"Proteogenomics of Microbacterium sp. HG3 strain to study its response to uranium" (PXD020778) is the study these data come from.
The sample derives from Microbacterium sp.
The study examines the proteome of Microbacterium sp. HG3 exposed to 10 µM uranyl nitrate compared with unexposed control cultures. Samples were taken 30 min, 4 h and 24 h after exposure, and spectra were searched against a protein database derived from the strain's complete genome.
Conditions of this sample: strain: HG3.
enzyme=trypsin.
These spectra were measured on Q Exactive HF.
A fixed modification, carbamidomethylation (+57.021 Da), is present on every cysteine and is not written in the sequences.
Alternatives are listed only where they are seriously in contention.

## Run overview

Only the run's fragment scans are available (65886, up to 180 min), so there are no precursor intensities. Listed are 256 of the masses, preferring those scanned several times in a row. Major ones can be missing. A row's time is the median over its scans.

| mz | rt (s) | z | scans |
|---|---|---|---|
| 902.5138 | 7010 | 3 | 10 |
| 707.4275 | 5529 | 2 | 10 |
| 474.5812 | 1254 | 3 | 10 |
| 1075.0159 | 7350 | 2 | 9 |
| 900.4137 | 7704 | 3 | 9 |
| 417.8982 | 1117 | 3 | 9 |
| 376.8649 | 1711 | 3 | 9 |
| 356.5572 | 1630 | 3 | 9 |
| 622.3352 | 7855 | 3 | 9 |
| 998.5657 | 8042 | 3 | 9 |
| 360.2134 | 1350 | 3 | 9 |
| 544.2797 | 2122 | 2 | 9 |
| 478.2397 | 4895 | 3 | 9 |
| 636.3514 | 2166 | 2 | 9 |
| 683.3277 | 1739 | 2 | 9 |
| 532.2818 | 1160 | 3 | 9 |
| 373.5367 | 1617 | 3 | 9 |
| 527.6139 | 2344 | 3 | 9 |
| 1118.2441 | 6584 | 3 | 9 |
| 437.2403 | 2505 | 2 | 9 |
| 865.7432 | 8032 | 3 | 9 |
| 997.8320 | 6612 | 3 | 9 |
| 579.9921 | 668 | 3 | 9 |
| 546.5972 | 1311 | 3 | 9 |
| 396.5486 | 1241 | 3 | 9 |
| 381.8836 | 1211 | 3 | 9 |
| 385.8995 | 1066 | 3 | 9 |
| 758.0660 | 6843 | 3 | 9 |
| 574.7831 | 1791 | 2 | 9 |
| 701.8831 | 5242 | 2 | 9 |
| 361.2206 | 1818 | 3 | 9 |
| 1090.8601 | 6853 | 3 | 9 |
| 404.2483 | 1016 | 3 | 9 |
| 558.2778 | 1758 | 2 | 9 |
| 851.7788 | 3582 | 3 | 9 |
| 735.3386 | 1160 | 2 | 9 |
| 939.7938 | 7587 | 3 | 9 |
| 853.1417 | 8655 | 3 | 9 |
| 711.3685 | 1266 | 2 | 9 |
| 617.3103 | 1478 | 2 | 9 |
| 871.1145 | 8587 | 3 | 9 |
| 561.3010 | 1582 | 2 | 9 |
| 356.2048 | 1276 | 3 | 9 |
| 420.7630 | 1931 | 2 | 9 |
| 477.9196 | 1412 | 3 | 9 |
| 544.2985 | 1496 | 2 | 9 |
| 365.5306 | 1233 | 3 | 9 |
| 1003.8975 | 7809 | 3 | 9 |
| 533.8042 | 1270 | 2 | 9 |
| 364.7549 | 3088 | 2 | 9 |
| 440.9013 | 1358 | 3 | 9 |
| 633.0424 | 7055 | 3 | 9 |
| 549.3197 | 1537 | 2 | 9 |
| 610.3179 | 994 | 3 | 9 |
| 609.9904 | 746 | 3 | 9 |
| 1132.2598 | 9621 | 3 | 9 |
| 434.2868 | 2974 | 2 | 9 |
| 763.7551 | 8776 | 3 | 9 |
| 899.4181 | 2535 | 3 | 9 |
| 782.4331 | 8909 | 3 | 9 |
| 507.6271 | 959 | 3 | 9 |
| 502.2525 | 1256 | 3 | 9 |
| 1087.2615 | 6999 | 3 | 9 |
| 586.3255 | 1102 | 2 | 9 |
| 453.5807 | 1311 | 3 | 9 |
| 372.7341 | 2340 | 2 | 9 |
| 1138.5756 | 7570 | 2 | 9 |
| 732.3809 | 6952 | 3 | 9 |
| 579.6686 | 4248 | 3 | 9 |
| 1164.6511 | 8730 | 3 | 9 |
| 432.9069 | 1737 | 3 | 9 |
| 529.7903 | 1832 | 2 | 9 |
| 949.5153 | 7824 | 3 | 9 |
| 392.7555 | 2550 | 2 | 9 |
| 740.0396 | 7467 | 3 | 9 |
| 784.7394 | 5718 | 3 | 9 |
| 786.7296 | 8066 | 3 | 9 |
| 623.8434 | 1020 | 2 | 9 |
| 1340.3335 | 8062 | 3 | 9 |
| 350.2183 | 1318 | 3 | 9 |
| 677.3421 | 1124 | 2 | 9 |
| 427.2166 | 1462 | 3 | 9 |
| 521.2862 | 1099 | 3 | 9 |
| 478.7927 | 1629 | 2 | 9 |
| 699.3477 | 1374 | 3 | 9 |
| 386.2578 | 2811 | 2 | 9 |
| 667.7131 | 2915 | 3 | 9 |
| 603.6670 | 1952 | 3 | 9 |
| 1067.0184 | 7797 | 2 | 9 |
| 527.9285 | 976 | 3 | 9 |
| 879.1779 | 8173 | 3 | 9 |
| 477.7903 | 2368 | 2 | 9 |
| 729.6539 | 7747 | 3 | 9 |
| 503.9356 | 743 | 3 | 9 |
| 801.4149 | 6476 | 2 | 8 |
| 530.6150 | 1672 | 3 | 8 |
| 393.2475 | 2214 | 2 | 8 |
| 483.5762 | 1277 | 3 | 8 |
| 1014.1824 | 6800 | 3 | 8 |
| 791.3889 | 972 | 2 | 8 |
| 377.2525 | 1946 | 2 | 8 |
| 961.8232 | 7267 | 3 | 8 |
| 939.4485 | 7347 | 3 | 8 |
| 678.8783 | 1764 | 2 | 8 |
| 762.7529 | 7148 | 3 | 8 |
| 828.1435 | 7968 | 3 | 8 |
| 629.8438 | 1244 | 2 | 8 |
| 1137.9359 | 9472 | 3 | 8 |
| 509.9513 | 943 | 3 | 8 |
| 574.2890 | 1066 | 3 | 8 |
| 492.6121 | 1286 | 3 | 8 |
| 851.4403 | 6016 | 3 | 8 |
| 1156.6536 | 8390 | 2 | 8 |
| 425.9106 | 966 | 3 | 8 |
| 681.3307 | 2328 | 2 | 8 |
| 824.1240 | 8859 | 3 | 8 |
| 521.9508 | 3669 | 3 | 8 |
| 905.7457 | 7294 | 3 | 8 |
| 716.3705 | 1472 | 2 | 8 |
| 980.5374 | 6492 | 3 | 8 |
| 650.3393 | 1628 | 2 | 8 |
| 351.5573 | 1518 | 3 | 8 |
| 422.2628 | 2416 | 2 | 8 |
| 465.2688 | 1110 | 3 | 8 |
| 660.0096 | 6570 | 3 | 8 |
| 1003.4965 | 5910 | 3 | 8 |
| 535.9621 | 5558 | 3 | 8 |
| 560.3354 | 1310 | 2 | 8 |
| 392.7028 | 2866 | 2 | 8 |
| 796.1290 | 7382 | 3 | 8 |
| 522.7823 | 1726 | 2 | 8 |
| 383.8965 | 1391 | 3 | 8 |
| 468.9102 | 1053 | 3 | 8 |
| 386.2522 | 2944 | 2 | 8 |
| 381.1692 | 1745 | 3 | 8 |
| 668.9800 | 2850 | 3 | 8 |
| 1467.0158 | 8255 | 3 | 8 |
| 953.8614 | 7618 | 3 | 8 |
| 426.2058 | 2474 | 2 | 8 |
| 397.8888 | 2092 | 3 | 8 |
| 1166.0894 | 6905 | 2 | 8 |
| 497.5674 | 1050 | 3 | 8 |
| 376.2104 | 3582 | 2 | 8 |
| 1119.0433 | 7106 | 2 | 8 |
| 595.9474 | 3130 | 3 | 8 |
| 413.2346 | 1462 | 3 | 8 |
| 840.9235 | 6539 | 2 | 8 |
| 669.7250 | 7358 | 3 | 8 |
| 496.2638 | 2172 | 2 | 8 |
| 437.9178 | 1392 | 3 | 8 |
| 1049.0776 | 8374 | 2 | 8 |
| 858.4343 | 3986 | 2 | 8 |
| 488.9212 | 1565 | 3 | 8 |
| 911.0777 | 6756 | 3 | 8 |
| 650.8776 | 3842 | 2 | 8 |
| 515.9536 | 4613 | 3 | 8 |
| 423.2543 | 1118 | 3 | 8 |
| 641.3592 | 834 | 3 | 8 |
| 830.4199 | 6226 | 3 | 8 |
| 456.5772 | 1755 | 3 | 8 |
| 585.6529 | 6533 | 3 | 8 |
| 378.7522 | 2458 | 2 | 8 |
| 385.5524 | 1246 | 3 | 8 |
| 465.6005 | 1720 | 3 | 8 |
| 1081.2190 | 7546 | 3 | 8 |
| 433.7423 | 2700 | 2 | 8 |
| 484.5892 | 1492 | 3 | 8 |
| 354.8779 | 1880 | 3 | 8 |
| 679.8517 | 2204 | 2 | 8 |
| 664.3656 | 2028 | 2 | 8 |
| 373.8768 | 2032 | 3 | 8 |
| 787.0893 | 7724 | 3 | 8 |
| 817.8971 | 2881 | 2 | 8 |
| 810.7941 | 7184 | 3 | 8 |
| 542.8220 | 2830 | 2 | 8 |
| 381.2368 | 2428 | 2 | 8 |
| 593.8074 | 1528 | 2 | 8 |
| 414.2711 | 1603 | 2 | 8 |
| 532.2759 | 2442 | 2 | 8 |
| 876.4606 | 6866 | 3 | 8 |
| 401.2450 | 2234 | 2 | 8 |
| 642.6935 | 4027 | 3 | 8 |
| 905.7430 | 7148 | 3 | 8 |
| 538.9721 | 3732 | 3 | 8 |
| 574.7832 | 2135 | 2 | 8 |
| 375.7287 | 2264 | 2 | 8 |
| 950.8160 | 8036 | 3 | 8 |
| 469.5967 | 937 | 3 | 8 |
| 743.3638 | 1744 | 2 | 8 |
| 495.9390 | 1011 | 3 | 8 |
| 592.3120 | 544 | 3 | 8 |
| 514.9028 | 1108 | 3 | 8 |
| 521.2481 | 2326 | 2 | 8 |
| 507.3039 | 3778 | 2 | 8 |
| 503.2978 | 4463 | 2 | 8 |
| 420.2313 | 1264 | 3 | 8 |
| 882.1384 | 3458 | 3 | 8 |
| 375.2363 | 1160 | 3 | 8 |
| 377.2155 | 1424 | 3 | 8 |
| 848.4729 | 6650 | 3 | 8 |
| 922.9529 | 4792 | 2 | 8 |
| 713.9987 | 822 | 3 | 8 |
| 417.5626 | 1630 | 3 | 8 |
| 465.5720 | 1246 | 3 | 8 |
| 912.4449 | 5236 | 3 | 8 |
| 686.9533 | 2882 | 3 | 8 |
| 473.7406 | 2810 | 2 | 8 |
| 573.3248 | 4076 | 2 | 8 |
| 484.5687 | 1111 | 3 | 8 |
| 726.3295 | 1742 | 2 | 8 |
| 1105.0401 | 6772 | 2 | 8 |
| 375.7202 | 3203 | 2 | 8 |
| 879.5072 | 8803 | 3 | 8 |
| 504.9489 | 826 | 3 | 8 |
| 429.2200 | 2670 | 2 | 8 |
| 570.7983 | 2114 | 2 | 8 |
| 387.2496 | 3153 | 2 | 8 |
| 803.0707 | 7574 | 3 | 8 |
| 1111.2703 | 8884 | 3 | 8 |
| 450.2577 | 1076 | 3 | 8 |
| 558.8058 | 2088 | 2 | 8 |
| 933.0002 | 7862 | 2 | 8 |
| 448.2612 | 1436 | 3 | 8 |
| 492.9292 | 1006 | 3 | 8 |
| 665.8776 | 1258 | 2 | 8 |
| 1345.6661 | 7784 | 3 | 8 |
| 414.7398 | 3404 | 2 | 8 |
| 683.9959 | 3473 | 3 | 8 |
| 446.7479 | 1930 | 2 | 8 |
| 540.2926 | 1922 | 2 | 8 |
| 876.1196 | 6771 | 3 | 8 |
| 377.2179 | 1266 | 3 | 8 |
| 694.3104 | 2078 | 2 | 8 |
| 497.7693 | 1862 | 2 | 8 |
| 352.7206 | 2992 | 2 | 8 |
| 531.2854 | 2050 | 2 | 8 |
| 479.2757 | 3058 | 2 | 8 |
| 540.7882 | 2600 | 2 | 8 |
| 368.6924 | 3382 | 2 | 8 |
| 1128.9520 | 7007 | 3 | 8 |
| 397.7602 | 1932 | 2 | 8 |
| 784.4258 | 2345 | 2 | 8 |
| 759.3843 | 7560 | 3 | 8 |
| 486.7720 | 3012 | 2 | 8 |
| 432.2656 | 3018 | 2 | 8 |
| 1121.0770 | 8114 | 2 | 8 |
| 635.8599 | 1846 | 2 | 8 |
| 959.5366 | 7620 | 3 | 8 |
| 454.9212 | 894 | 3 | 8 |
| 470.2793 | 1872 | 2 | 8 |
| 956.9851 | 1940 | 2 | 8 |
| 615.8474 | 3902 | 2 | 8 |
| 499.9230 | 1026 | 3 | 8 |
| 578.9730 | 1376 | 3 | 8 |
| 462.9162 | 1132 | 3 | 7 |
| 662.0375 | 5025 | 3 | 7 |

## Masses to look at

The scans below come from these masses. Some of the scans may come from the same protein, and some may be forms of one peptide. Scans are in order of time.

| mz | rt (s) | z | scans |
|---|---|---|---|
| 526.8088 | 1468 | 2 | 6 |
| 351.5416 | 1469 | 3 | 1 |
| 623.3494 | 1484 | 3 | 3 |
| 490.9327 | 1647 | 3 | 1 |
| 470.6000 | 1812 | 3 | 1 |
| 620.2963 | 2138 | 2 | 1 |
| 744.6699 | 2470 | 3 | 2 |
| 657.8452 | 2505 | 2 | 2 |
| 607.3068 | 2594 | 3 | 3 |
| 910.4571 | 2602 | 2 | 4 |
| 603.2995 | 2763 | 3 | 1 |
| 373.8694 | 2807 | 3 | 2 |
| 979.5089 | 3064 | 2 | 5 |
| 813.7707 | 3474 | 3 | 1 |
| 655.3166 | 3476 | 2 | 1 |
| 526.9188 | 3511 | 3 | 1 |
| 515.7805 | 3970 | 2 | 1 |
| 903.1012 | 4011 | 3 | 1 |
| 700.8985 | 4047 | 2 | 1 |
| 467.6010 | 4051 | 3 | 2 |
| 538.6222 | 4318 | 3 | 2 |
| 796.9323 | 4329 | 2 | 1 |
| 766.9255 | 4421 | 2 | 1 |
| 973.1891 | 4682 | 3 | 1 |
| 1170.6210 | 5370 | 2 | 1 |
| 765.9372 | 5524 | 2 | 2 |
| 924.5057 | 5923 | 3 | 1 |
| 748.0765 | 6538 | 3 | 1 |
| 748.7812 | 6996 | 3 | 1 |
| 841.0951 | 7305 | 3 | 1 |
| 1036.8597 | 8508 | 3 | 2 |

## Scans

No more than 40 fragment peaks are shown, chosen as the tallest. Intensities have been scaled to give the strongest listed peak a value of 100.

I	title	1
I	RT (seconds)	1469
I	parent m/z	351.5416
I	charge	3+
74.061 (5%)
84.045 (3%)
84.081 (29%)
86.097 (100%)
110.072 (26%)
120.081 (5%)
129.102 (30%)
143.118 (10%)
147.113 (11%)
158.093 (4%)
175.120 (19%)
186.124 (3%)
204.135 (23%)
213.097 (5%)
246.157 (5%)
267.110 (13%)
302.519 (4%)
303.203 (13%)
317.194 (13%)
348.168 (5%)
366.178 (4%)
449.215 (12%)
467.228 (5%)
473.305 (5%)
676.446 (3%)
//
Proposed peptides:
1. HEVTIGLVGK (0.99)
Fragment assignments: 147.113 y1 +K, 74.061 y1 2+, 204.135 y2 +G, 303.203 y3 +V, 473.305 y5 +GL, 267.110 b2 +HE, 366.178 b3 +V, 467.228 b4 +T, 129.102 y1-H2O, 186.124 y2-H2O, 348.168 b3-H2O, 449.215 b4-H2O, 84.045 imm E-H2O, 84.081 imm K-NH3, 86.097 imm L/I, 110.072 imm H

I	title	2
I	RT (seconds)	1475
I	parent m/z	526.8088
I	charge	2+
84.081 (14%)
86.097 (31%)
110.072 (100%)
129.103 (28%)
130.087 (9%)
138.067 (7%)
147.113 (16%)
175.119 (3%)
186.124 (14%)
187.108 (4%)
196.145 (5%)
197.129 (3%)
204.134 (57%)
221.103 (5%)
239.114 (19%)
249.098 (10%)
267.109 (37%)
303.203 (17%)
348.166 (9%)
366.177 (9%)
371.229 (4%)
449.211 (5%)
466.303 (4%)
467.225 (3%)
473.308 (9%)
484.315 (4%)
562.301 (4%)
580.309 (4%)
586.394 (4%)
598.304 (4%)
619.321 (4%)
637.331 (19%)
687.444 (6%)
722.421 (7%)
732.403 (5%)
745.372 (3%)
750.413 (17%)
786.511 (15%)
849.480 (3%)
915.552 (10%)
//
The same neutral mass as scan 1, at another charge and at about the same time. The peaks in common include scan 1's b2, b3, b4, y1, y2, y3 and y5.
Proposed peptides:
1. HEVTIGLVGK (0.99)
Fragment assignments: 147.113 y1 +K, 204.134 y2 +G, 303.203 y3 +V, 473.308 y5 +GL, 586.394 y6 +I, 687.444 y7 +T, 786.511 y8 +V, 915.552 y9 +E, 267.109 b2 +HE, 366.177 b3 +V, 467.225 b4 +T, 580.309 b5 +I, 637.331 b6 +G, 750.413 b7 +L, 849.480 b8 +V, 129.103 y1-H2O, 130.087 y1-NH3, 186.124 y2-H2O, 187.108 y2-NH3, 249.098 b2-H2O, 348.166 b3-H2O, 449.211 b4-H2O, 562.301 b5-H2O, 619.321 b6-H2O, 732.403 b7-H2O, 239.114 a2, 722.421 a7, 371.229 VTIG internal, 84.081 imm K-NH3, 86.097 imm L/I, 110.072 imm H

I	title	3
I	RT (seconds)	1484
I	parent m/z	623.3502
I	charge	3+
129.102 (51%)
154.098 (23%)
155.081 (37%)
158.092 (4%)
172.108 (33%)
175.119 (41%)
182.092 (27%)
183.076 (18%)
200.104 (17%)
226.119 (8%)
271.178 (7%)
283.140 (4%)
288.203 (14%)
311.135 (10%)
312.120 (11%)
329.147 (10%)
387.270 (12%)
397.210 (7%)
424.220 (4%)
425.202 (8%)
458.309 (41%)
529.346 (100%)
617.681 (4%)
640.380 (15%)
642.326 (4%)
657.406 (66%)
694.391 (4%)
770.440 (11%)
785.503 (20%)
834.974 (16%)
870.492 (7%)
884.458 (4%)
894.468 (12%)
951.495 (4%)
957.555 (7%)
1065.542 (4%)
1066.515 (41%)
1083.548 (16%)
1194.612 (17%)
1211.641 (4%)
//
Proposed peptides:
1. QAEILRAEGDKQAAVLR (0.99)
Fragment assignments: 175.119 y1 +R, 288.203 y2 +L, 387.270 y3 +V, 458.309 y4 +A, 529.346 y5 +A, 657.406 y6 +Q, 785.503 y7 +K, 957.555 y9 +GD, 834.974 y15 2+, 870.492 y16 2+ +A, 200.104 b2 +QA, 329.147 b3 +E, 1083.548 b10, 1211.641 b11 +K, 158.092 y1-NH3, 271.178 y2-NH3, 640.380 y6-NH3, 182.092 b2-H2O, 183.076 b2-NH3, 311.135 b3-H2O, 312.120 b3-NH3, 424.220 b4-H2O, 425.202 b4-NH3, 694.391 b6-NH3, 894.468 b8-NH3, 951.495 b9-NH3, 1065.542 b10-H2O, 1066.515 b10-NH3, 1194.612 b11-NH3, 172.108 a2, 617.681 precursor-NH3 3+

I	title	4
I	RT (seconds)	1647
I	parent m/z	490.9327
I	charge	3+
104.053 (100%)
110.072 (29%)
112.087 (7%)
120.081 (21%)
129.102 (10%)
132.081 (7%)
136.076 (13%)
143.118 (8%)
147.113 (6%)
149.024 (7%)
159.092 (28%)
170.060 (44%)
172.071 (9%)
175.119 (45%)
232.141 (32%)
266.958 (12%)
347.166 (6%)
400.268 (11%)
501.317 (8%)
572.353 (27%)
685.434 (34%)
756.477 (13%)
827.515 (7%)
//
Proposed peptides:
1. GGMGGLGNAALATPKR (0.90)
Fragment assignments: 175.119 y1 +R, 400.268 y3 +PK, 501.317 y4 +T, 572.353 y5 +A, 685.434 y6 +L, 756.477 y7 +A, 827.515 y8 +A, 172.071 GN internal, 104.053 imm M, 112.087 imm R-NH3

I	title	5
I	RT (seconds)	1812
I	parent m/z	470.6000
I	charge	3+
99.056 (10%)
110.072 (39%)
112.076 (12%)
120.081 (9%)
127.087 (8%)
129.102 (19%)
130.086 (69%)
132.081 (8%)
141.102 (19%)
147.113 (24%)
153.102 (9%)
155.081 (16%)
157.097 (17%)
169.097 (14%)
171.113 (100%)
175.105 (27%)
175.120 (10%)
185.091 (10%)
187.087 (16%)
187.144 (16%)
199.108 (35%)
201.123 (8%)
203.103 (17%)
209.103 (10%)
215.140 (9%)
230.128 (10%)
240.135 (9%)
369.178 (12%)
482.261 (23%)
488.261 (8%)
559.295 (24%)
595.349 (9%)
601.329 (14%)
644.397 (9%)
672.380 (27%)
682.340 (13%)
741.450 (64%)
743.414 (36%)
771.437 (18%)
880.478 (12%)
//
Proposed peptides:
1. TTLTLHAIANAQR (0.99)
Fragment assignments: 175.120 y1 +R, 488.261 y4 +NAQ, 559.295 y5 +A, 672.380 y6 +I, 743.414 y7 +A, 880.478 y8 +H, 203.103 b2 +TT, 595.349 y11-H2O 2+, 185.091 b2-H2O, 175.105 a2, 110.072 imm H

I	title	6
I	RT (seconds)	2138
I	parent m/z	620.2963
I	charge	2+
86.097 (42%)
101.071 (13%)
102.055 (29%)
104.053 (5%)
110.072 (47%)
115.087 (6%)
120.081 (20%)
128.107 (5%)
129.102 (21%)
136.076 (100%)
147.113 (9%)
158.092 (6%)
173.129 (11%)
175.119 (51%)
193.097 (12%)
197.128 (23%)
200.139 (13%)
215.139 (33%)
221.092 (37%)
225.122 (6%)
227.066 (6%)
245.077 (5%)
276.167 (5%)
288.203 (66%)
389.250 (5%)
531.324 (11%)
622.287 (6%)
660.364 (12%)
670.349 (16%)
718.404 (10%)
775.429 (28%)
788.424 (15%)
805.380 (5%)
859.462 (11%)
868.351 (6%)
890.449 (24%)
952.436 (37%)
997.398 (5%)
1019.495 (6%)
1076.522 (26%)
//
Proposed peptides:
1. YGEDGVTELTR (0.99)
Fragment assignments: 175.119 y1 +R, 276.167 y2 +T, 389.250 y3 +L, 718.404 y6 +VTE, 775.429 y7 +G, 890.449 y8 +D, 1019.495 y9 +E, 1076.522 y10 +G, 221.092 b2 +YG, 158.092 y1-NH3, 193.097 a2, 197.128 LT-H2O internal, 215.139 LT internal, 227.066 ED-H2O internal, 245.077 ED internal, 86.097 imm L/I, 102.055 imm E, 136.076 imm Y

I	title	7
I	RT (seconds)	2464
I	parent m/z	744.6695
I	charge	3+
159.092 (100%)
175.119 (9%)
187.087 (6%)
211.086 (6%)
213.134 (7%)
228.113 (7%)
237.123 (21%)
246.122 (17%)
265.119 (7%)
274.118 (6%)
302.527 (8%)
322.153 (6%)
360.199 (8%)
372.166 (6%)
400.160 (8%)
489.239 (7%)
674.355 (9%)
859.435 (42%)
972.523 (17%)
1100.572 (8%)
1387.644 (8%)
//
Proposed peptides:
1. SGSWYTYDGDQLGQGKENAR (0.90)
Fragment assignments: 175.119 y1 +R, 360.199 y3 +NA, 489.239 y4 +E, 674.355 y6 +GK, 859.435 y8 +GQ, 972.523 y9 +L, 1100.572 y10 +Q, 1387.644 y13 +DGD, 400.160 b4-H2O, 237.123 YT-CO internal, 246.122 SW-CO internal, 265.119 YT internal, 274.118 SW internal, 159.092 imm W

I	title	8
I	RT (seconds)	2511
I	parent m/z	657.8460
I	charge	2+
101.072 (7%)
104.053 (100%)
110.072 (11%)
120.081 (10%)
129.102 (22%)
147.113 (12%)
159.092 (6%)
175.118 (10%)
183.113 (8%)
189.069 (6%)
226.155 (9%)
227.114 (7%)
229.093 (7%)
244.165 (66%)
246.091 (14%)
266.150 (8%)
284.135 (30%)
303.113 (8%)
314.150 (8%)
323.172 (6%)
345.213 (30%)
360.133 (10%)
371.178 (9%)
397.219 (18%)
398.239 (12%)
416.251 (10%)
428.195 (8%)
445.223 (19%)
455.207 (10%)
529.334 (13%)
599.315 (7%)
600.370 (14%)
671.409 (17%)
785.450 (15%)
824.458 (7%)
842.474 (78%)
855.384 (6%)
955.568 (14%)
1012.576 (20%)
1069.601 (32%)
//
Relative to scan 4, this peptide measures about 156.10 Da lighter. Moved by the same mass: scan 4's y3 to 244.165 (y2 here), y4 to 345.213 (y3 here), y5 to 416.251 (y4 here), y6 to 529.334 (y5 here), y7 to 600.370 (y6 here).
Proposed peptides:
1. GGMGGLGNAALATPK (0.99)
Fragment assignments: 147.113 y1 +K, 244.165 y2 +P, 345.213 y3 +T, 416.251 y4 +A, 529.334 y5 +L, 600.370 y6 +A, 671.409 y7 +A, 785.450 y8 +N, 842.474 y9 +G, 1012.576 y11 +GL, 1069.601 y12 +G, 246.091 b3 +GGM, 303.113 b4 +G, 360.133 b5 +G, 129.102 y1-H2O, 226.155 y2-H2O, 398.239 y4-H2O, 824.458 y9-H2O, 455.207 b6-H2O, 189.069 GM internal, 104.053 imm M

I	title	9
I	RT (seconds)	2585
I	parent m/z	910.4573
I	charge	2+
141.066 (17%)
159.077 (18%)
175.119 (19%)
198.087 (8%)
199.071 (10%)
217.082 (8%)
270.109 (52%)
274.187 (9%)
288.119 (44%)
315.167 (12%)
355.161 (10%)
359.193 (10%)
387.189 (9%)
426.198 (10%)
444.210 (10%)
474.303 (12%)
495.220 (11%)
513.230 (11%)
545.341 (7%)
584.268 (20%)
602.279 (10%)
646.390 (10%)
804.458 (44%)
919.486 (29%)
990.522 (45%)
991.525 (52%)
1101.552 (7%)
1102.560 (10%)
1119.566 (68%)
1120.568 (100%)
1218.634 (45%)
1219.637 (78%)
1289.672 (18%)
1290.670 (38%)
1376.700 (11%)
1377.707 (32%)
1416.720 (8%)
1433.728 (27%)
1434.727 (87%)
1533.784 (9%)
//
Proposed peptides:
1. ASEVGSAVEADGTTASIVR (0.99)
Fragment assignments: 175.119 y1 +R, 274.187 y2 +V, 474.303 y4 +SI, 545.341 y5 +A, 646.390 y6 +T, 804.458 y8 +GT, 919.486 y9 +D, 990.522 y10 +A, 1119.566 y11 +E, 1218.634 y12 +V, 1289.672 y13 +A, 1376.700 y14 +S, 1433.728 y15 +G, 159.077 b2 +AS, 288.119 b3 +E, 387.189 b4 +V, 444.210 b5 +G, 602.279 b7 +SA, 1101.552 y11-H2O, 141.066 b2-H2O, 270.109 b3-H2O, 426.198 b5-H2O, 513.230 b6-H2O, 584.268 b7-H2O, 359.193 a4, 199.071 SE-H2O internal, 217.082 SE internal, 315.167 VGSA internal, 991.525 y10 isotope, 1102.560 y11-H2O isotope

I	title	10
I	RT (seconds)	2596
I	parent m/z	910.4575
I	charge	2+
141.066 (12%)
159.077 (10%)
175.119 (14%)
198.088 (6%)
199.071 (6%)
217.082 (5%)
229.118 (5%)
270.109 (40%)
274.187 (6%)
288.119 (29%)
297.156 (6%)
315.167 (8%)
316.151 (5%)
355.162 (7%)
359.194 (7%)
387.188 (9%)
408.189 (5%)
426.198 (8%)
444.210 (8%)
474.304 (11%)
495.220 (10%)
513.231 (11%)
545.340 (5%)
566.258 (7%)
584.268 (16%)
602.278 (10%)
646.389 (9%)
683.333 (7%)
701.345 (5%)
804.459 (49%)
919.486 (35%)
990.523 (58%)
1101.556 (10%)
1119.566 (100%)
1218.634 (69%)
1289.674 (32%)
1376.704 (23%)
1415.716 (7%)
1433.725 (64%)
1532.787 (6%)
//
The same precursor as scan 9 and at about the same time. Recurring here: that scan's y8, y9, y10, y11, y12, y13, y14 and y15.
Proposed peptides:
1. ASEVGSAVEADGTTASIVR (0.99)
Fragment assignments: 175.119 y1 +R, 274.187 y2 +V, 474.304 y4 +SI, 545.340 y5 +A, 646.389 y6 +T, 804.459 y8 +GT, 919.486 y9 +D, 990.523 y10 +A, 1119.566 y11 +E, 1218.634 y12 +V, 1289.674 y13 +A, 1376.704 y14 +S, 1433.725 y15 +G, 1532.787 y16 +V, 159.077 b2 +AS, 288.119 b3 +E, 387.188 b4 +V, 444.210 b5 +G, 602.278 b7 +SA, 701.345 b8 +V, 1101.556 y11-H2O, 1415.716 y15-H2O, 141.066 b2-H2O, 270.109 b3-H2O, 426.198 b5-H2O, 513.231 b6-H2O, 584.268 b7-H2O, 683.333 b8-H2O, 359.194 a4, 199.071 SE-H2O internal, 217.082 SE internal, 229.118 EV internal, 315.167 VGSA internal, 316.151 SEV internal

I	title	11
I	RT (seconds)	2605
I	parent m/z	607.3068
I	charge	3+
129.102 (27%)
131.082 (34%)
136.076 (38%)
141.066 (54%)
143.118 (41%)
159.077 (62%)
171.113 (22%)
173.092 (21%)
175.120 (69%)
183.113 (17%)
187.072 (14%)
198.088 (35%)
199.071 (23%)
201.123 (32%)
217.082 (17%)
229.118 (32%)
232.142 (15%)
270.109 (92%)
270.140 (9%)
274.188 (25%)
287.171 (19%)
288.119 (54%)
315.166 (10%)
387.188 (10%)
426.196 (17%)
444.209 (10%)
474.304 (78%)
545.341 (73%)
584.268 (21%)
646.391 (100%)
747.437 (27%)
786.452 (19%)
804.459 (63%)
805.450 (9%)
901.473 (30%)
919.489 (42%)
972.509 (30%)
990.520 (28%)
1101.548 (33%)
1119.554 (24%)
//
Same neutral mass as scan 9, at another charge and at about the same time. Shared peaks include that scan's y1, y2, y4, y5, y6, y8, y9 and y10.
Proposed peptides:
1. ASEVGSAVEADGTTASIVR (0.99)
Fragment assignments: 175.120 y1 +R, 274.188 y2 +V, 474.304 y4 +SI, 545.341 y5 +A, 646.391 y6 +T, 747.437 y7 +T, 804.459 y8 +G, 919.489 y9 +D, 990.520 y10 +A, 159.077 b2 +AS, 288.119 b3 +E, 387.188 b4 +V, 444.209 b5 +G, 786.452 y8-H2O, 901.473 y9-H2O, 972.509 y10-H2O, 1101.548 y11-H2O, 141.066 b2-H2O, 270.109 b3-H2O, 426.196 b5-H2O, 584.268 b7-H2O, 131.082 a2, 143.118 AV-CO internal, 171.113 AV internal, 173.092 TA internal, 183.113 SI-H2O internal, 187.072 AD internal, 199.071 SE-H2O internal, 201.123 SI internal, 217.082 SE internal, 229.118 EV internal, 315.166 VGSA internal

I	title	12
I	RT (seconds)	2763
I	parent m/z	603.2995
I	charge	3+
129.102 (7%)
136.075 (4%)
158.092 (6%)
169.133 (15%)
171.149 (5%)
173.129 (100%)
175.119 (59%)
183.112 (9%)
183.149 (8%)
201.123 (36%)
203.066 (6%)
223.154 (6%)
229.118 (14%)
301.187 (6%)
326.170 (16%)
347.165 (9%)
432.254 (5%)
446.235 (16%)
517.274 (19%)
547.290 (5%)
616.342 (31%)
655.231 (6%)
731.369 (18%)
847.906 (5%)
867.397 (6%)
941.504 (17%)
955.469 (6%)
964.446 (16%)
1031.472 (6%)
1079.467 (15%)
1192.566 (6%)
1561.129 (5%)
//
Proposed peptides:
1. IDDNGN[Ammonia-loss]RVPLDVAVGDR (0.30)
2. IDDN[Ammonia-loss]GNRVPLDVAVGDR (0.25)
3. IDDN[Ammonia-loss]GNRVPIDVAVGDR (0.15)
Fragment assignments under the best match: 175.119 y1 +R, 347.165 y3 +GD, 446.235 y4 +V, 517.274 y5 +A, 616.342 y6 +V, 731.369 y7 +D, 941.504 y9 +PL, 847.906 y16 2+, 229.118 b2 +ID, 867.397 b8, 964.446 b9 +P, 1192.566 b11 +LD, 158.092 y1-NH3, 201.123 a2, 326.170 PLD internal

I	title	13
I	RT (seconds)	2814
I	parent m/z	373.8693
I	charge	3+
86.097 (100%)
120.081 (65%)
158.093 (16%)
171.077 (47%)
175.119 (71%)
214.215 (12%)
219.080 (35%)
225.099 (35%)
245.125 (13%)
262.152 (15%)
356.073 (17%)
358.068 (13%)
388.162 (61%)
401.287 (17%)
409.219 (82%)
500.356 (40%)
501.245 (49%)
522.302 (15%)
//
Proposed peptides:
1. SHYLPLFSR (0.99)
Fragment assignments: 175.119 y1 +R, 262.152 y2 +S, 409.219 y3 +F, 522.302 y4 +L, 225.099 b2 +SH, 388.162 b3 +Y, 501.245 b4 +L, 158.093 y1-NH3, 245.125 y2-NH3, 86.097 imm L/I, 120.081 imm F

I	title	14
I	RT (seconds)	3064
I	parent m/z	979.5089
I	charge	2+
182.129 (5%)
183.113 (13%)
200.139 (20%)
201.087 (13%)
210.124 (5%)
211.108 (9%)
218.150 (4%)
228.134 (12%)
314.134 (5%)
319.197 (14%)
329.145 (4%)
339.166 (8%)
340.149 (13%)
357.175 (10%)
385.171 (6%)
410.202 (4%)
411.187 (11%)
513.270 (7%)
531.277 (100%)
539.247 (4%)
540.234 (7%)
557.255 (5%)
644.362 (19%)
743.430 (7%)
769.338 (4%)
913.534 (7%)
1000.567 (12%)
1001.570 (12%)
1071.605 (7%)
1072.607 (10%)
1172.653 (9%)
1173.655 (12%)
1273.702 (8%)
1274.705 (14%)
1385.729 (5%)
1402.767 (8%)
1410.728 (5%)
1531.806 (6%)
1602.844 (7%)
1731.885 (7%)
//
Proposed peptides:
1. QVEAEQTTASGLVIPDTAK (0.99)
Fragment assignments: 218.150 y2 +AK, 319.197 y3 +T, 531.277 y5 +PD, 644.362 y6 +I, 743.430 y7 +V, 913.534 y9 +GL, 1000.567 y10 +S, 1071.605 y11 +A, 1172.653 y12 +T, 1273.702 y13 +T, 228.134 b2 +QV, 357.175 b3 +E, 557.255 b5 +AE, 513.270 y5-H2O, 210.124 b2-H2O, 211.108 b2-NH3, 339.166 b3-H2O, 340.149 b3-NH3, 410.202 b4-H2O, 411.187 b4-NH3, 539.247 b5-H2O, 540.234 b5-NH3, 769.338 b7-NH3, 200.139 a2, 201.087 EA internal, 314.134 PDT internal, 329.145 AEQ internal, 385.171 PDTA internal, 1001.570 y10 isotope, 1072.607 y11 isotope, 1173.655 y12 isotope

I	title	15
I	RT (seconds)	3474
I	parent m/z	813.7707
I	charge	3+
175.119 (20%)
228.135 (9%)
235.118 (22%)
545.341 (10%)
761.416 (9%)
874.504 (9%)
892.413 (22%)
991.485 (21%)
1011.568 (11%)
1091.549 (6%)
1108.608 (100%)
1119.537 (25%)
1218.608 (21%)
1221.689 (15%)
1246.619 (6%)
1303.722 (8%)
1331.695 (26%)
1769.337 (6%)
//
Proposed peptides:
1. RGEYLGDTVQVIPHITDEIKR (0.99)
Fragment assignments: 175.119 y1 +R, 545.341 y4 +EIK, 761.416 y6 +TD, 874.504 y7 +I, 1011.568 y8 +H, 1108.608 y9 +P, 1221.689 y10 +I, 892.413 b8, 991.485 b9 +V, 1119.537 b10 +Q, 1218.608 b11 +V, 1331.695 b12 +I, 1303.722 y11-NH3, 1091.549 a10, 228.135 VQ internal, 235.118 PH internal

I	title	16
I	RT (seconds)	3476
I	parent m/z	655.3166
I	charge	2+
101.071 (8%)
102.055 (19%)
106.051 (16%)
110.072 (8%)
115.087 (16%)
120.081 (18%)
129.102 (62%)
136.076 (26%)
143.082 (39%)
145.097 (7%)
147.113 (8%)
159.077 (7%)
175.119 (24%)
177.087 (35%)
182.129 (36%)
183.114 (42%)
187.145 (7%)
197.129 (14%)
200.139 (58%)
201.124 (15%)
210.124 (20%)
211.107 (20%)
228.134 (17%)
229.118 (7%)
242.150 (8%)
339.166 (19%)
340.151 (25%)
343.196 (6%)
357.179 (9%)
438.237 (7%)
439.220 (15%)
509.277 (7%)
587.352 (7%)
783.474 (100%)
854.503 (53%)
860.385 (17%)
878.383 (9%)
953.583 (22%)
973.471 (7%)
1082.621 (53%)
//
Proposed peptides:
1. AAVEEAGYSLAAAS (0.90)
Fragment assignments: 106.051 y1 +S, 177.087 y2 +A, 143.082 b2 +AA, 242.150 b3 +V, 878.383 b9, 159.077 y2-H2O, 860.385 b9-H2O, 973.471 b10-H2O, 115.087 a2, 343.196 SLAA internal, 102.055 imm E, 136.076 imm Y
Likely also present: QVEVAPVEVALR, charge 2, m/z 655.38; its peaks: 175.119 y1, 228.134 b2, 357.179 b3, 587.352 y5, 783.474 y7, 953.583 y9, 1082.621 y10

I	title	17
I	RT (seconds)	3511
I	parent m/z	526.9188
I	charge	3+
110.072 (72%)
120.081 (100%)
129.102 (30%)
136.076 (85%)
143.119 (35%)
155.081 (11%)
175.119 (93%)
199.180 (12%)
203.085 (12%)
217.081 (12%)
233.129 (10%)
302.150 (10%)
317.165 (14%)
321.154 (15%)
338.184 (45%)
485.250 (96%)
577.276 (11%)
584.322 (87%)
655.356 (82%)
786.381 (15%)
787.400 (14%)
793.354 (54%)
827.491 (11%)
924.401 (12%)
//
Proposed peptides:
1. KGMPYSEMAVFYR (0.99)
Fragment assignments: 175.119 y1 +R, 338.184 y2 +Y, 485.250 y3 +F, 584.322 y4 +V, 655.356 y5 +A, 786.381 y6 +M, 317.165 b3 +KGM, 577.276 b5 +PY, 793.354 b7 +SE, 924.401 b8 +M, 321.154 y2-NH3, 203.085 MA internal, 217.081 SE internal, 120.081 imm F, 136.076 imm Y

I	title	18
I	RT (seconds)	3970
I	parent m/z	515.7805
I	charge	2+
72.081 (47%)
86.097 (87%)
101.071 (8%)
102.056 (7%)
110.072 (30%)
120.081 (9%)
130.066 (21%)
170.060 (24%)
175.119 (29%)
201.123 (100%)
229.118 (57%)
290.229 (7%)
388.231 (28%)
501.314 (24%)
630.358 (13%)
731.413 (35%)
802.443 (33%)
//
Proposed peptides:
1. DLATELGVGR (0.99)
Fragment assignments: 175.119 y1 +R, 388.231 y4 +GVG, 501.314 y5 +L, 630.358 y6 +E, 731.413 y7 +T, 802.443 y8 +A, 229.118 b2 +DL, 201.123 a2, 72.081 imm V, 86.097 imm L/I, 102.056 imm E

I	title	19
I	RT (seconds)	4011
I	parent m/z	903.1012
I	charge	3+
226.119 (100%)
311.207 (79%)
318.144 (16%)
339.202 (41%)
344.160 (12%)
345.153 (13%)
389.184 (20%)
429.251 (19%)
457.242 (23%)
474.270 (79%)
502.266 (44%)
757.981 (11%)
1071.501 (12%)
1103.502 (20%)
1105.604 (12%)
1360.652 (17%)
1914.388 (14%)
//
Proposed peptides:
1. GPALYPEGITTDESQEDRIAEM[Oxidation]IR (0.60)
Fragment assignments: 1103.502 y19 2+, 226.119 b3 +GPA, 339.202 b4 +L, 502.266 b5 +Y, 311.207 a4, 474.270 a5

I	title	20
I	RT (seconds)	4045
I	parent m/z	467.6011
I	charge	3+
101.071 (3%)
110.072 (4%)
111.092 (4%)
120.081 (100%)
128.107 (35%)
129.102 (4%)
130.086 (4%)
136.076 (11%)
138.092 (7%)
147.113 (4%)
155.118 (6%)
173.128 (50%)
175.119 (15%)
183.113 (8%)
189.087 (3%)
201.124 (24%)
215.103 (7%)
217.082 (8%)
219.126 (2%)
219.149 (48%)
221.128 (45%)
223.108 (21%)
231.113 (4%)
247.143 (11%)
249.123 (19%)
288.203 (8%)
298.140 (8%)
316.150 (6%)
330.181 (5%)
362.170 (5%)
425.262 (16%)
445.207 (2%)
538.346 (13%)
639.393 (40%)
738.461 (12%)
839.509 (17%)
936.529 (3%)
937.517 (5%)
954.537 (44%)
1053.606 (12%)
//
Proposed peptides:
1. VTFVDTVTLHLR (0.99)
Fragment assignments: 175.119 y1 +R, 288.203 y2 +L, 425.262 y3 +H, 538.346 y4 +L, 639.393 y5 +T, 738.461 y6 +V, 839.509 y7 +T, 954.537 y8 +D, 1053.606 y9 +V, 201.124 b2 +VT, 936.529 y8-H2O, 937.517 y8-NH3, 183.113 b2-H2O, 330.181 b3-H2O, 173.128 a2, 189.087 DT-CO internal, 215.103 VD internal, 217.082 DT internal, 219.149 FV-CO internal, 221.128 TF-CO internal, 231.113 TF-H2O internal, 247.143 FV internal, 249.123 TF internal, 298.140 VDT-H2O internal, 316.150 VDT internal, 362.170 FVD internal, 110.072 imm H, 120.081 imm F

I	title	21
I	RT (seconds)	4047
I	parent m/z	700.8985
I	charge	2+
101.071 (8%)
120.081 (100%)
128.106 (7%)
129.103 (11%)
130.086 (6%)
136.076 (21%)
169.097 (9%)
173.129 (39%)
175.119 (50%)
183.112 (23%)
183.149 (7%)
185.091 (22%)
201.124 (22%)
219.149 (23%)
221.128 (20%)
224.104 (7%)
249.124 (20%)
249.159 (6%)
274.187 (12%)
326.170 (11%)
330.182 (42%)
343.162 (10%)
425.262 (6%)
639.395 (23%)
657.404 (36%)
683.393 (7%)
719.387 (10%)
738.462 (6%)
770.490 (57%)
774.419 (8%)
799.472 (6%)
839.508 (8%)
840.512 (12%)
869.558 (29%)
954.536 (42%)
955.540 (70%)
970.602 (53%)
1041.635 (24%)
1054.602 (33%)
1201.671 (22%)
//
Same neutral mass as scan 20, at another charge and at about the same time. Shared peaks include scan 20's b2, y1, y3, y5, y6, y7 and y8.
Proposed peptides:
1. VTFVDTVTLHLR (0.99)
Fragment assignments: 175.119 y1 +R, 425.262 y3 +HL, 639.395 y5 +TL, 738.462 y6 +V, 839.508 y7 +T, 954.536 y8 +D, 201.124 b2 +VT, 183.112 b2-H2O, 330.182 b3-H2O, 173.129 a2, 120.081 imm F

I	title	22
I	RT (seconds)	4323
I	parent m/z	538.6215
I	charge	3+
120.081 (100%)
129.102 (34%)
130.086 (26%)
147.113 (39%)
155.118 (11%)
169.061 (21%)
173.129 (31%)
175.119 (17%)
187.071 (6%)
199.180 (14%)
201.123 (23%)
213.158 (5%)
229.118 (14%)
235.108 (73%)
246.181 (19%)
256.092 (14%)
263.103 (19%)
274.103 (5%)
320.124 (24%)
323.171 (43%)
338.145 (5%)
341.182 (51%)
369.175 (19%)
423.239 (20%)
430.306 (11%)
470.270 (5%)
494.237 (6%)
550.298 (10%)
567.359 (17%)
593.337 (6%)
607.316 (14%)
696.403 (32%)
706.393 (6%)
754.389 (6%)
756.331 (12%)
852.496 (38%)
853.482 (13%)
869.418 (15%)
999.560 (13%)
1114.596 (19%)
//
Proposed peptides:
1. EGSLIDFGVEHAIVK (0.99)
Fragment assignments: 147.113 y1 +K, 246.181 y2 +V, 430.306 y4 +AI, 567.359 y5 +H, 696.403 y6 +E, 852.496 y8 +GV, 999.560 y9 +F, 1114.596 y10 +D, 187.071 b2 +EG, 274.103 b3 +S, 129.102 y1-H2O, 130.086 y1-NH3, 169.061 b2-H2O, 256.092 b3-H2O, 369.175 b4-H2O, 173.129 SL-CO internal, 201.123 SL internal, 213.158 IV internal, 229.118 ID internal, 235.108 DF-CO internal, 263.103 DF internal, 320.124 DFG internal, 338.145 EHA internal, 120.081 imm F

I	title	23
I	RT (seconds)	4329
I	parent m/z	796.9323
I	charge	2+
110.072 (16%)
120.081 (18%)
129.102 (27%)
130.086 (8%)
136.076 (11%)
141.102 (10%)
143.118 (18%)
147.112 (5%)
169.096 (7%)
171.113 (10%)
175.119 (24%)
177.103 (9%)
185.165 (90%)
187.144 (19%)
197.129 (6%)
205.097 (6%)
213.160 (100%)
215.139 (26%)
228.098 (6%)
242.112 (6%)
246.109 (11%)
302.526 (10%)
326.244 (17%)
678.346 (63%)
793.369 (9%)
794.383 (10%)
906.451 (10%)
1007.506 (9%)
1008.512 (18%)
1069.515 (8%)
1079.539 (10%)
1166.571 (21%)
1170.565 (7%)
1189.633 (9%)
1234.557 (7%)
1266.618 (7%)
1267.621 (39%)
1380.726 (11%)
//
Proposed peptides:
1. VIITSATIDPESFAK via the M+1 peak (0.90)
Fragment assignments: 147.112 y1 +K, 678.346 y6, 793.369 y7 +D, 906.451 y8 +I, 1007.506 y9 +T, 1266.618 y12 +TSA, 213.160 b2 +VI, 326.244 b3 +I, 129.102 y1-H2O, 130.086 y1-NH3, 185.165 a2, 187.144 IT-CO internal, 197.129 IT-H2O internal, 215.139 IT internal, 120.081 imm F, 1008.512 y9 isotope, 1267.621 y12 isotope

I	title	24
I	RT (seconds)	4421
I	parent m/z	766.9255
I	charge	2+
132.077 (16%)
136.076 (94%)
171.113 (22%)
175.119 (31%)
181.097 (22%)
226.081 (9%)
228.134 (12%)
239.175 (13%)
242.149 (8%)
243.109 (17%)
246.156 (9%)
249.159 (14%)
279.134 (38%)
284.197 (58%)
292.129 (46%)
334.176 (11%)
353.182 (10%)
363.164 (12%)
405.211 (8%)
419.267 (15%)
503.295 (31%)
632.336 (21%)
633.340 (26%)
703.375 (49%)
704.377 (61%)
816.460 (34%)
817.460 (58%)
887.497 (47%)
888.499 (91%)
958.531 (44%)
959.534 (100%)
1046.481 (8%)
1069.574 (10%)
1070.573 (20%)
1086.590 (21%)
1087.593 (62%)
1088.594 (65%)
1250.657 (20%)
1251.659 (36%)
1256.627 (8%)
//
Proposed peptides:
1. LGLYQAALAEGSLAR (0.50)
2. LGLYQAALAEGSIAR (0.50)
Fragment assignments under the best match: 175.119 y1 +R, 246.156 y2 +A, 503.295 y5 +GSL, 632.336 y6 +E, 703.375 y7 +A, 816.460 y8 +L, 887.497 y9 +A, 958.531 y10 +A, 1086.590 y11 +Q, 171.113 b2 +LG, 284.197 b3 +L, 1069.574 b11-H2O, 292.129 YQ internal, 334.176 GLY internal, 363.164 YQA internal, 405.211 LYQ internal, 136.076 imm Y

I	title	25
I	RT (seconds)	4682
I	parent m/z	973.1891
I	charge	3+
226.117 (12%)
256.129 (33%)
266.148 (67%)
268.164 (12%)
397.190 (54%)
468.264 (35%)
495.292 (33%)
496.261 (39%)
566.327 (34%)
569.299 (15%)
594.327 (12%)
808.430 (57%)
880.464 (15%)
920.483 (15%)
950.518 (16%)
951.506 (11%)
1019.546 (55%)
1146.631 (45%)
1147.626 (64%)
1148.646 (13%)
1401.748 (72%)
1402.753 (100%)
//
Proposed peptides:
1. APQVVAPDAAVPPAMVPGTPVAAPAAPEAPR via the M+2 peak (0.90)
Fragment assignments: 569.299 y5, 808.430 y8 +PAA, 950.518 y10 +AA, 1146.631 y12 +PV, 1401.748 y15 +PGT, 495.292 b5, 566.327 b6 +A, 920.483 b10, 1019.546 b11 +V, 226.117 PQ internal, 256.129 PGT internal, 266.148 PPA internal, 268.164 VAP internal, 397.190 PPAM internal, 496.261 PPAMV internal, 1147.626 y12 isotope, 1402.753 y15 isotope

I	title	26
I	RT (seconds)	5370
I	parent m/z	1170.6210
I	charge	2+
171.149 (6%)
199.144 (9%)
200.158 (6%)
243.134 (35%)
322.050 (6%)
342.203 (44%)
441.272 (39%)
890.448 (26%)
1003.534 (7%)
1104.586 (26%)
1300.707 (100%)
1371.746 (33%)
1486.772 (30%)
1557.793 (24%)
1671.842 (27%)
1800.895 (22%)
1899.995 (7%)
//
Proposed peptides:
1. LEVVVENADAPVTISCQLLNR (0.99)
Fragment assignments: 890.448 y7, 1003.534 y8 +I, 1104.586 y9 +T, 1300.707 y11 +PV, 1371.746 y12 +A, 1486.772 y13 +D, 1671.842 y15 +NA, 1800.895 y16 +E, 243.134 b2 +LE, 342.203 b3 +V, 441.272 b4 +V, 171.149 VV-CO internal, 199.144 VV internal

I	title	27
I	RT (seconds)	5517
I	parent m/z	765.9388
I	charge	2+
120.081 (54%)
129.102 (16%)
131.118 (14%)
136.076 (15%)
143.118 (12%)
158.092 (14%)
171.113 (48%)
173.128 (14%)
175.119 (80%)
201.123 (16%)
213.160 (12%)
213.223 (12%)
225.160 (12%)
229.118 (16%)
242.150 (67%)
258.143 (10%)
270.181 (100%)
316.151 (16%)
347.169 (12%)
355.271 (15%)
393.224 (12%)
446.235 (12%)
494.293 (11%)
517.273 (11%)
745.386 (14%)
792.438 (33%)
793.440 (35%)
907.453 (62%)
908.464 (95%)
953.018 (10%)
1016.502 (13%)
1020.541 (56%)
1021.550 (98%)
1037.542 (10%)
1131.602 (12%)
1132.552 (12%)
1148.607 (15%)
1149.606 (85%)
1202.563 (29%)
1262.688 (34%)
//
Proposed peptides:
1. LGVLQIDSVNVFAR (0.99)
Fragment assignments: 175.119 y1 +R, 393.224 y3 +FA, 792.438 y7, 1020.541 y9 +ID, 1148.607 y10 +Q, 171.113 b2 +LG, 270.181 b3 +V, 158.092 y1-NH3, 494.293 b5-NH3, 143.118 a2, 201.123 ID-CO internal, 213.160 VL internal, 229.118 ID internal, 242.150 LQ internal, 316.151 IDS internal, 120.081 imm F

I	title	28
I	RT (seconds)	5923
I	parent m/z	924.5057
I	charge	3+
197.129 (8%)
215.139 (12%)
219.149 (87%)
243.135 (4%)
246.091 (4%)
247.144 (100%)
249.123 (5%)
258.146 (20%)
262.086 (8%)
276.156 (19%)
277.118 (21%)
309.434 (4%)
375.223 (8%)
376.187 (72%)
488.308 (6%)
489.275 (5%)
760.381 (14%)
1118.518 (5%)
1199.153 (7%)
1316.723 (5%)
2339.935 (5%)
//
Proposed peptides:
1. VFEISTVSHEGLRPLTFALGELVEK (0.90)
Fragment assignments: 276.156 y2 +EK, 375.223 y3 +V, 488.308 y4 +L, 247.144 b2 +VF, 376.187 b3 +E, 489.275 b4 +I, 1199.153 b22 2+, 258.146 y2-H2O, 219.149 a2, 197.129 LT-H2O internal, 215.139 LT internal, 243.135 EI internal, 249.123 TF internal, 277.118 FE internal

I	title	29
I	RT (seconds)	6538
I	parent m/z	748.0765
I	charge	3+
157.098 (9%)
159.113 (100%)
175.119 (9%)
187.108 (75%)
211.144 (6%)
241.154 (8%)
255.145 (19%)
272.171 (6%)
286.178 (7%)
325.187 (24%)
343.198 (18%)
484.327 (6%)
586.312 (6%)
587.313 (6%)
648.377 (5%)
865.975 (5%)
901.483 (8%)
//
Proposed peptides:
1. SVVGVAGDLFAALRGESEVLPR (0.90)
Fragment assignments: 175.119 y1 +R, 272.171 y2 +P, 484.327 y4 +VL, 187.108 b2 +SV, 286.178 b3 +V, 343.198 b4 +G, 255.145 y2-NH3, 325.187 b4-H2O, 159.113 a2, 157.098 VG internal, 211.144 LP internal

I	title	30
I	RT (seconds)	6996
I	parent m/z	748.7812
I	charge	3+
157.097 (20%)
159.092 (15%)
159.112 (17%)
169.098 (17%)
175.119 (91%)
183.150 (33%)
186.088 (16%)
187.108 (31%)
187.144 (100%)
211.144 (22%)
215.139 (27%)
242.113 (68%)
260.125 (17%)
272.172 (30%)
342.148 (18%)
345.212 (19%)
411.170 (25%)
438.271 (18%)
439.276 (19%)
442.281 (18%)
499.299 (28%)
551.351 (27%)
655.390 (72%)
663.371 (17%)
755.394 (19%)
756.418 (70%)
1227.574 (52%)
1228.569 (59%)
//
Proposed peptides:
1. APVAVIPTGSIALDVALGVGGLPR via the M+1 peak (0.90)
Fragment assignments: 175.119 y1 +R, 272.172 y2 +P, 442.281 y4 +GL, 499.299 y5 +G, 655.390 y7 +GV, 169.098 b2 +AP, 438.271 b5 +VAV, 551.351 b6 +I

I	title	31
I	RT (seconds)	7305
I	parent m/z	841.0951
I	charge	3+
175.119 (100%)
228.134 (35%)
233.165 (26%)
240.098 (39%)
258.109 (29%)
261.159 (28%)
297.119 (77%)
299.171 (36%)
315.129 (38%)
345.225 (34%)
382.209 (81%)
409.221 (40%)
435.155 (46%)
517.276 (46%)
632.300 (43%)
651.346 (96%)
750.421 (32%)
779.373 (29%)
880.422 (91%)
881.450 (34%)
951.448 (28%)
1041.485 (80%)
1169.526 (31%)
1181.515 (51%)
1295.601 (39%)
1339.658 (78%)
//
Proposed peptides:
1. EQGIPTLGICLGLQCMVIEYAR (0.45)
2. EQGIPTLGLCLGLQCMVIEYAR (0.45)
Fragment assignments under the best match: 175.119 y1 +R, 409.221 y3 +YA, 651.346 y5 +IE, 750.421 y6 +V, 881.450 y7 +M, 1041.485 y8 +C, 1169.526 y9 +Q, 1339.658 y11 +GL, 258.109 b2 +EQ, 315.129 b3 +G, 240.098 b2-H2O, 297.119 b3-H2O, 299.171 QGI internal

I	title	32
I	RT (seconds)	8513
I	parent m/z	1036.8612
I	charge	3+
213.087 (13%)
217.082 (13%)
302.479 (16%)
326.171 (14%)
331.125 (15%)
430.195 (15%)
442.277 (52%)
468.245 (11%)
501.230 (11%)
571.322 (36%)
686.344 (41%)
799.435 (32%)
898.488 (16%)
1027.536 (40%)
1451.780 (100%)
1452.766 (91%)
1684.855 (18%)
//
Proposed peptides:
1. SENVAGTPAAVEWLTMPDLVEVLDEPLGR (0.90)
Fragment assignments: 442.277 y4, 571.322 y5 +E, 686.344 y6 +D, 799.435 y7 +L, 898.488 y8 +V, 1027.536 y9 +E, 1451.780 y13, 217.082 b2 +SE, 331.125 b3 +N, 430.195 b4 +V, 501.230 b5 +A, 213.087 PD internal, 326.171 PDL internal, 468.245 PAAVE internal

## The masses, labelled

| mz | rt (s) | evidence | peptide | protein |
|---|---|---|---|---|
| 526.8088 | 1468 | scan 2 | HEVTIGLVGK | pyrG |
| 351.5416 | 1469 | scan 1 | HEVTIGLVGK | pyrG |
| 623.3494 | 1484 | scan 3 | QAEILRAEGDKQAAVLR | SPFH/Band 7/PHB domain protein (A0ACD4BBE4) |
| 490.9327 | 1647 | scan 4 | GGMGGLGNAALATPKR | obgE |
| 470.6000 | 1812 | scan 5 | TTLTLHAIANAQR | recA |
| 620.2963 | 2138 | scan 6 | YGEDGVTELTR | - |
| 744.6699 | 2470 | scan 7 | SGSWYTYDGDQLGQGKENAR | recA |
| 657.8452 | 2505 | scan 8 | GGMGGLGNAALATPK | obgE |
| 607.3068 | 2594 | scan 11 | ASEVGSAVEADGTTASIVR | - |
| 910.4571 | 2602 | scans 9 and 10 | ASEVGSAVEADGTTASIVR | - |
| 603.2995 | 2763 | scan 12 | IDDNGN[Ammonia-loss]RVPLDVAVGDR (only a guess) | groES, if the peptide is right |
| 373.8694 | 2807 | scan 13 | SHYLPLFSR | Winged helix DNA-binding domain-containing protein (A0ACD4B2U4) |
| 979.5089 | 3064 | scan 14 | QVEAEQTTASGLVIPDTAK | groES |
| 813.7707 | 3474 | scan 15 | RGEYLGDTVQVIPHITDEIKR | pyrG |
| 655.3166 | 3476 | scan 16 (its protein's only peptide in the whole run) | AAVEEAGYSLAAAS | Heavy-metal-associated domain-containing protein (A0AAD3X1P2) (rests on one peptide) |
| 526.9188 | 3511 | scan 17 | KGMPYSEMAVFYR | - |
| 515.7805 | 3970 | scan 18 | DLATELGVGR | GntR family transcriptional regulator (A0AAJ5SKL9) |
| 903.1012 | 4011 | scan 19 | GPALYPEGITTDESQEDRIAEM[Oxidation]IR (uncertain) | - |
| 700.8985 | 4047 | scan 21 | VTFVDTVTLHLR | obgE |
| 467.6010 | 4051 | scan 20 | VTFVDTVTLHLR | obgE |
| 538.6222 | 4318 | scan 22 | EGSLIDFGVEHAIVK | recA |
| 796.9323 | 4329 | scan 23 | VIITSATIDPESFAK via the M+1 peak | hrpA |
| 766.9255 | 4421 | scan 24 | LGLYQAALAEGSLAR (I or L uncertain) | pyrG |
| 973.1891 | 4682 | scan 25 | APQVVAPDAAVPPAMVPGTPVAAPAAPEAPR via the M+2 peak | - |
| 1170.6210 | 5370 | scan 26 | LEVVVENADAPVTISCQLLNR | - |
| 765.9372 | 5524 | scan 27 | LGVLQIDSVNVFAR | Winged helix DNA-binding domain-containing protein (A0ACD4B2U4) |
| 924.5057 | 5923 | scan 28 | VFEISTVSHEGLRPLTFALGELVEK | obgE |
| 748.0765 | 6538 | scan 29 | SVVGVAGDLFAALRGESEVLPR | - |
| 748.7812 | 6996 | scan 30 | APVAVIPTGSIALDVALGVGGLPR via the M+1 peak | recA |
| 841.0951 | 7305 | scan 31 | EQGIPTLGICLGLQCMVIEYAR (I or L uncertain) | pyrG |
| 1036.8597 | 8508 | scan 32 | SENVAGTPAAVEWLTMPDLVEVLDEPLGR | - |

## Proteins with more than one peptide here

- Scans 1, 2, 15, 24 and 31: 4 peptides of CTP synthase (pyrG, A0AAD3X5P0, Microbacterium maritypicum). These scans cover residues 115-135, 303-312, 387-408 and 451-465 of its 564 residues.
- Scans 4, 8, 20, 21 and 28: 4 peptides of GTPase Obg (obgE, A0AAJ5VDY9, Microbacterium maritypicum). These scans cover residues 2-13, 120-135 and 313-337 of its 499 residues.
- Scans 5, 7, 22 and 30: 4 peptides of Recombinase RecA (recA, A0ACD4B200, Microbacterium maritypicum). These scans cover residues 36-59, 74-86, 272-286 and 288-307 of its 349 residues.
- Scans 13 and 27: 2 peptides of Winged helix DNA-binding domain-containing protein (NMQ05_12155, A0ACD4B2U4, Microbacterium maritypicum). These scans cover residues 40-62 of its 421 residues.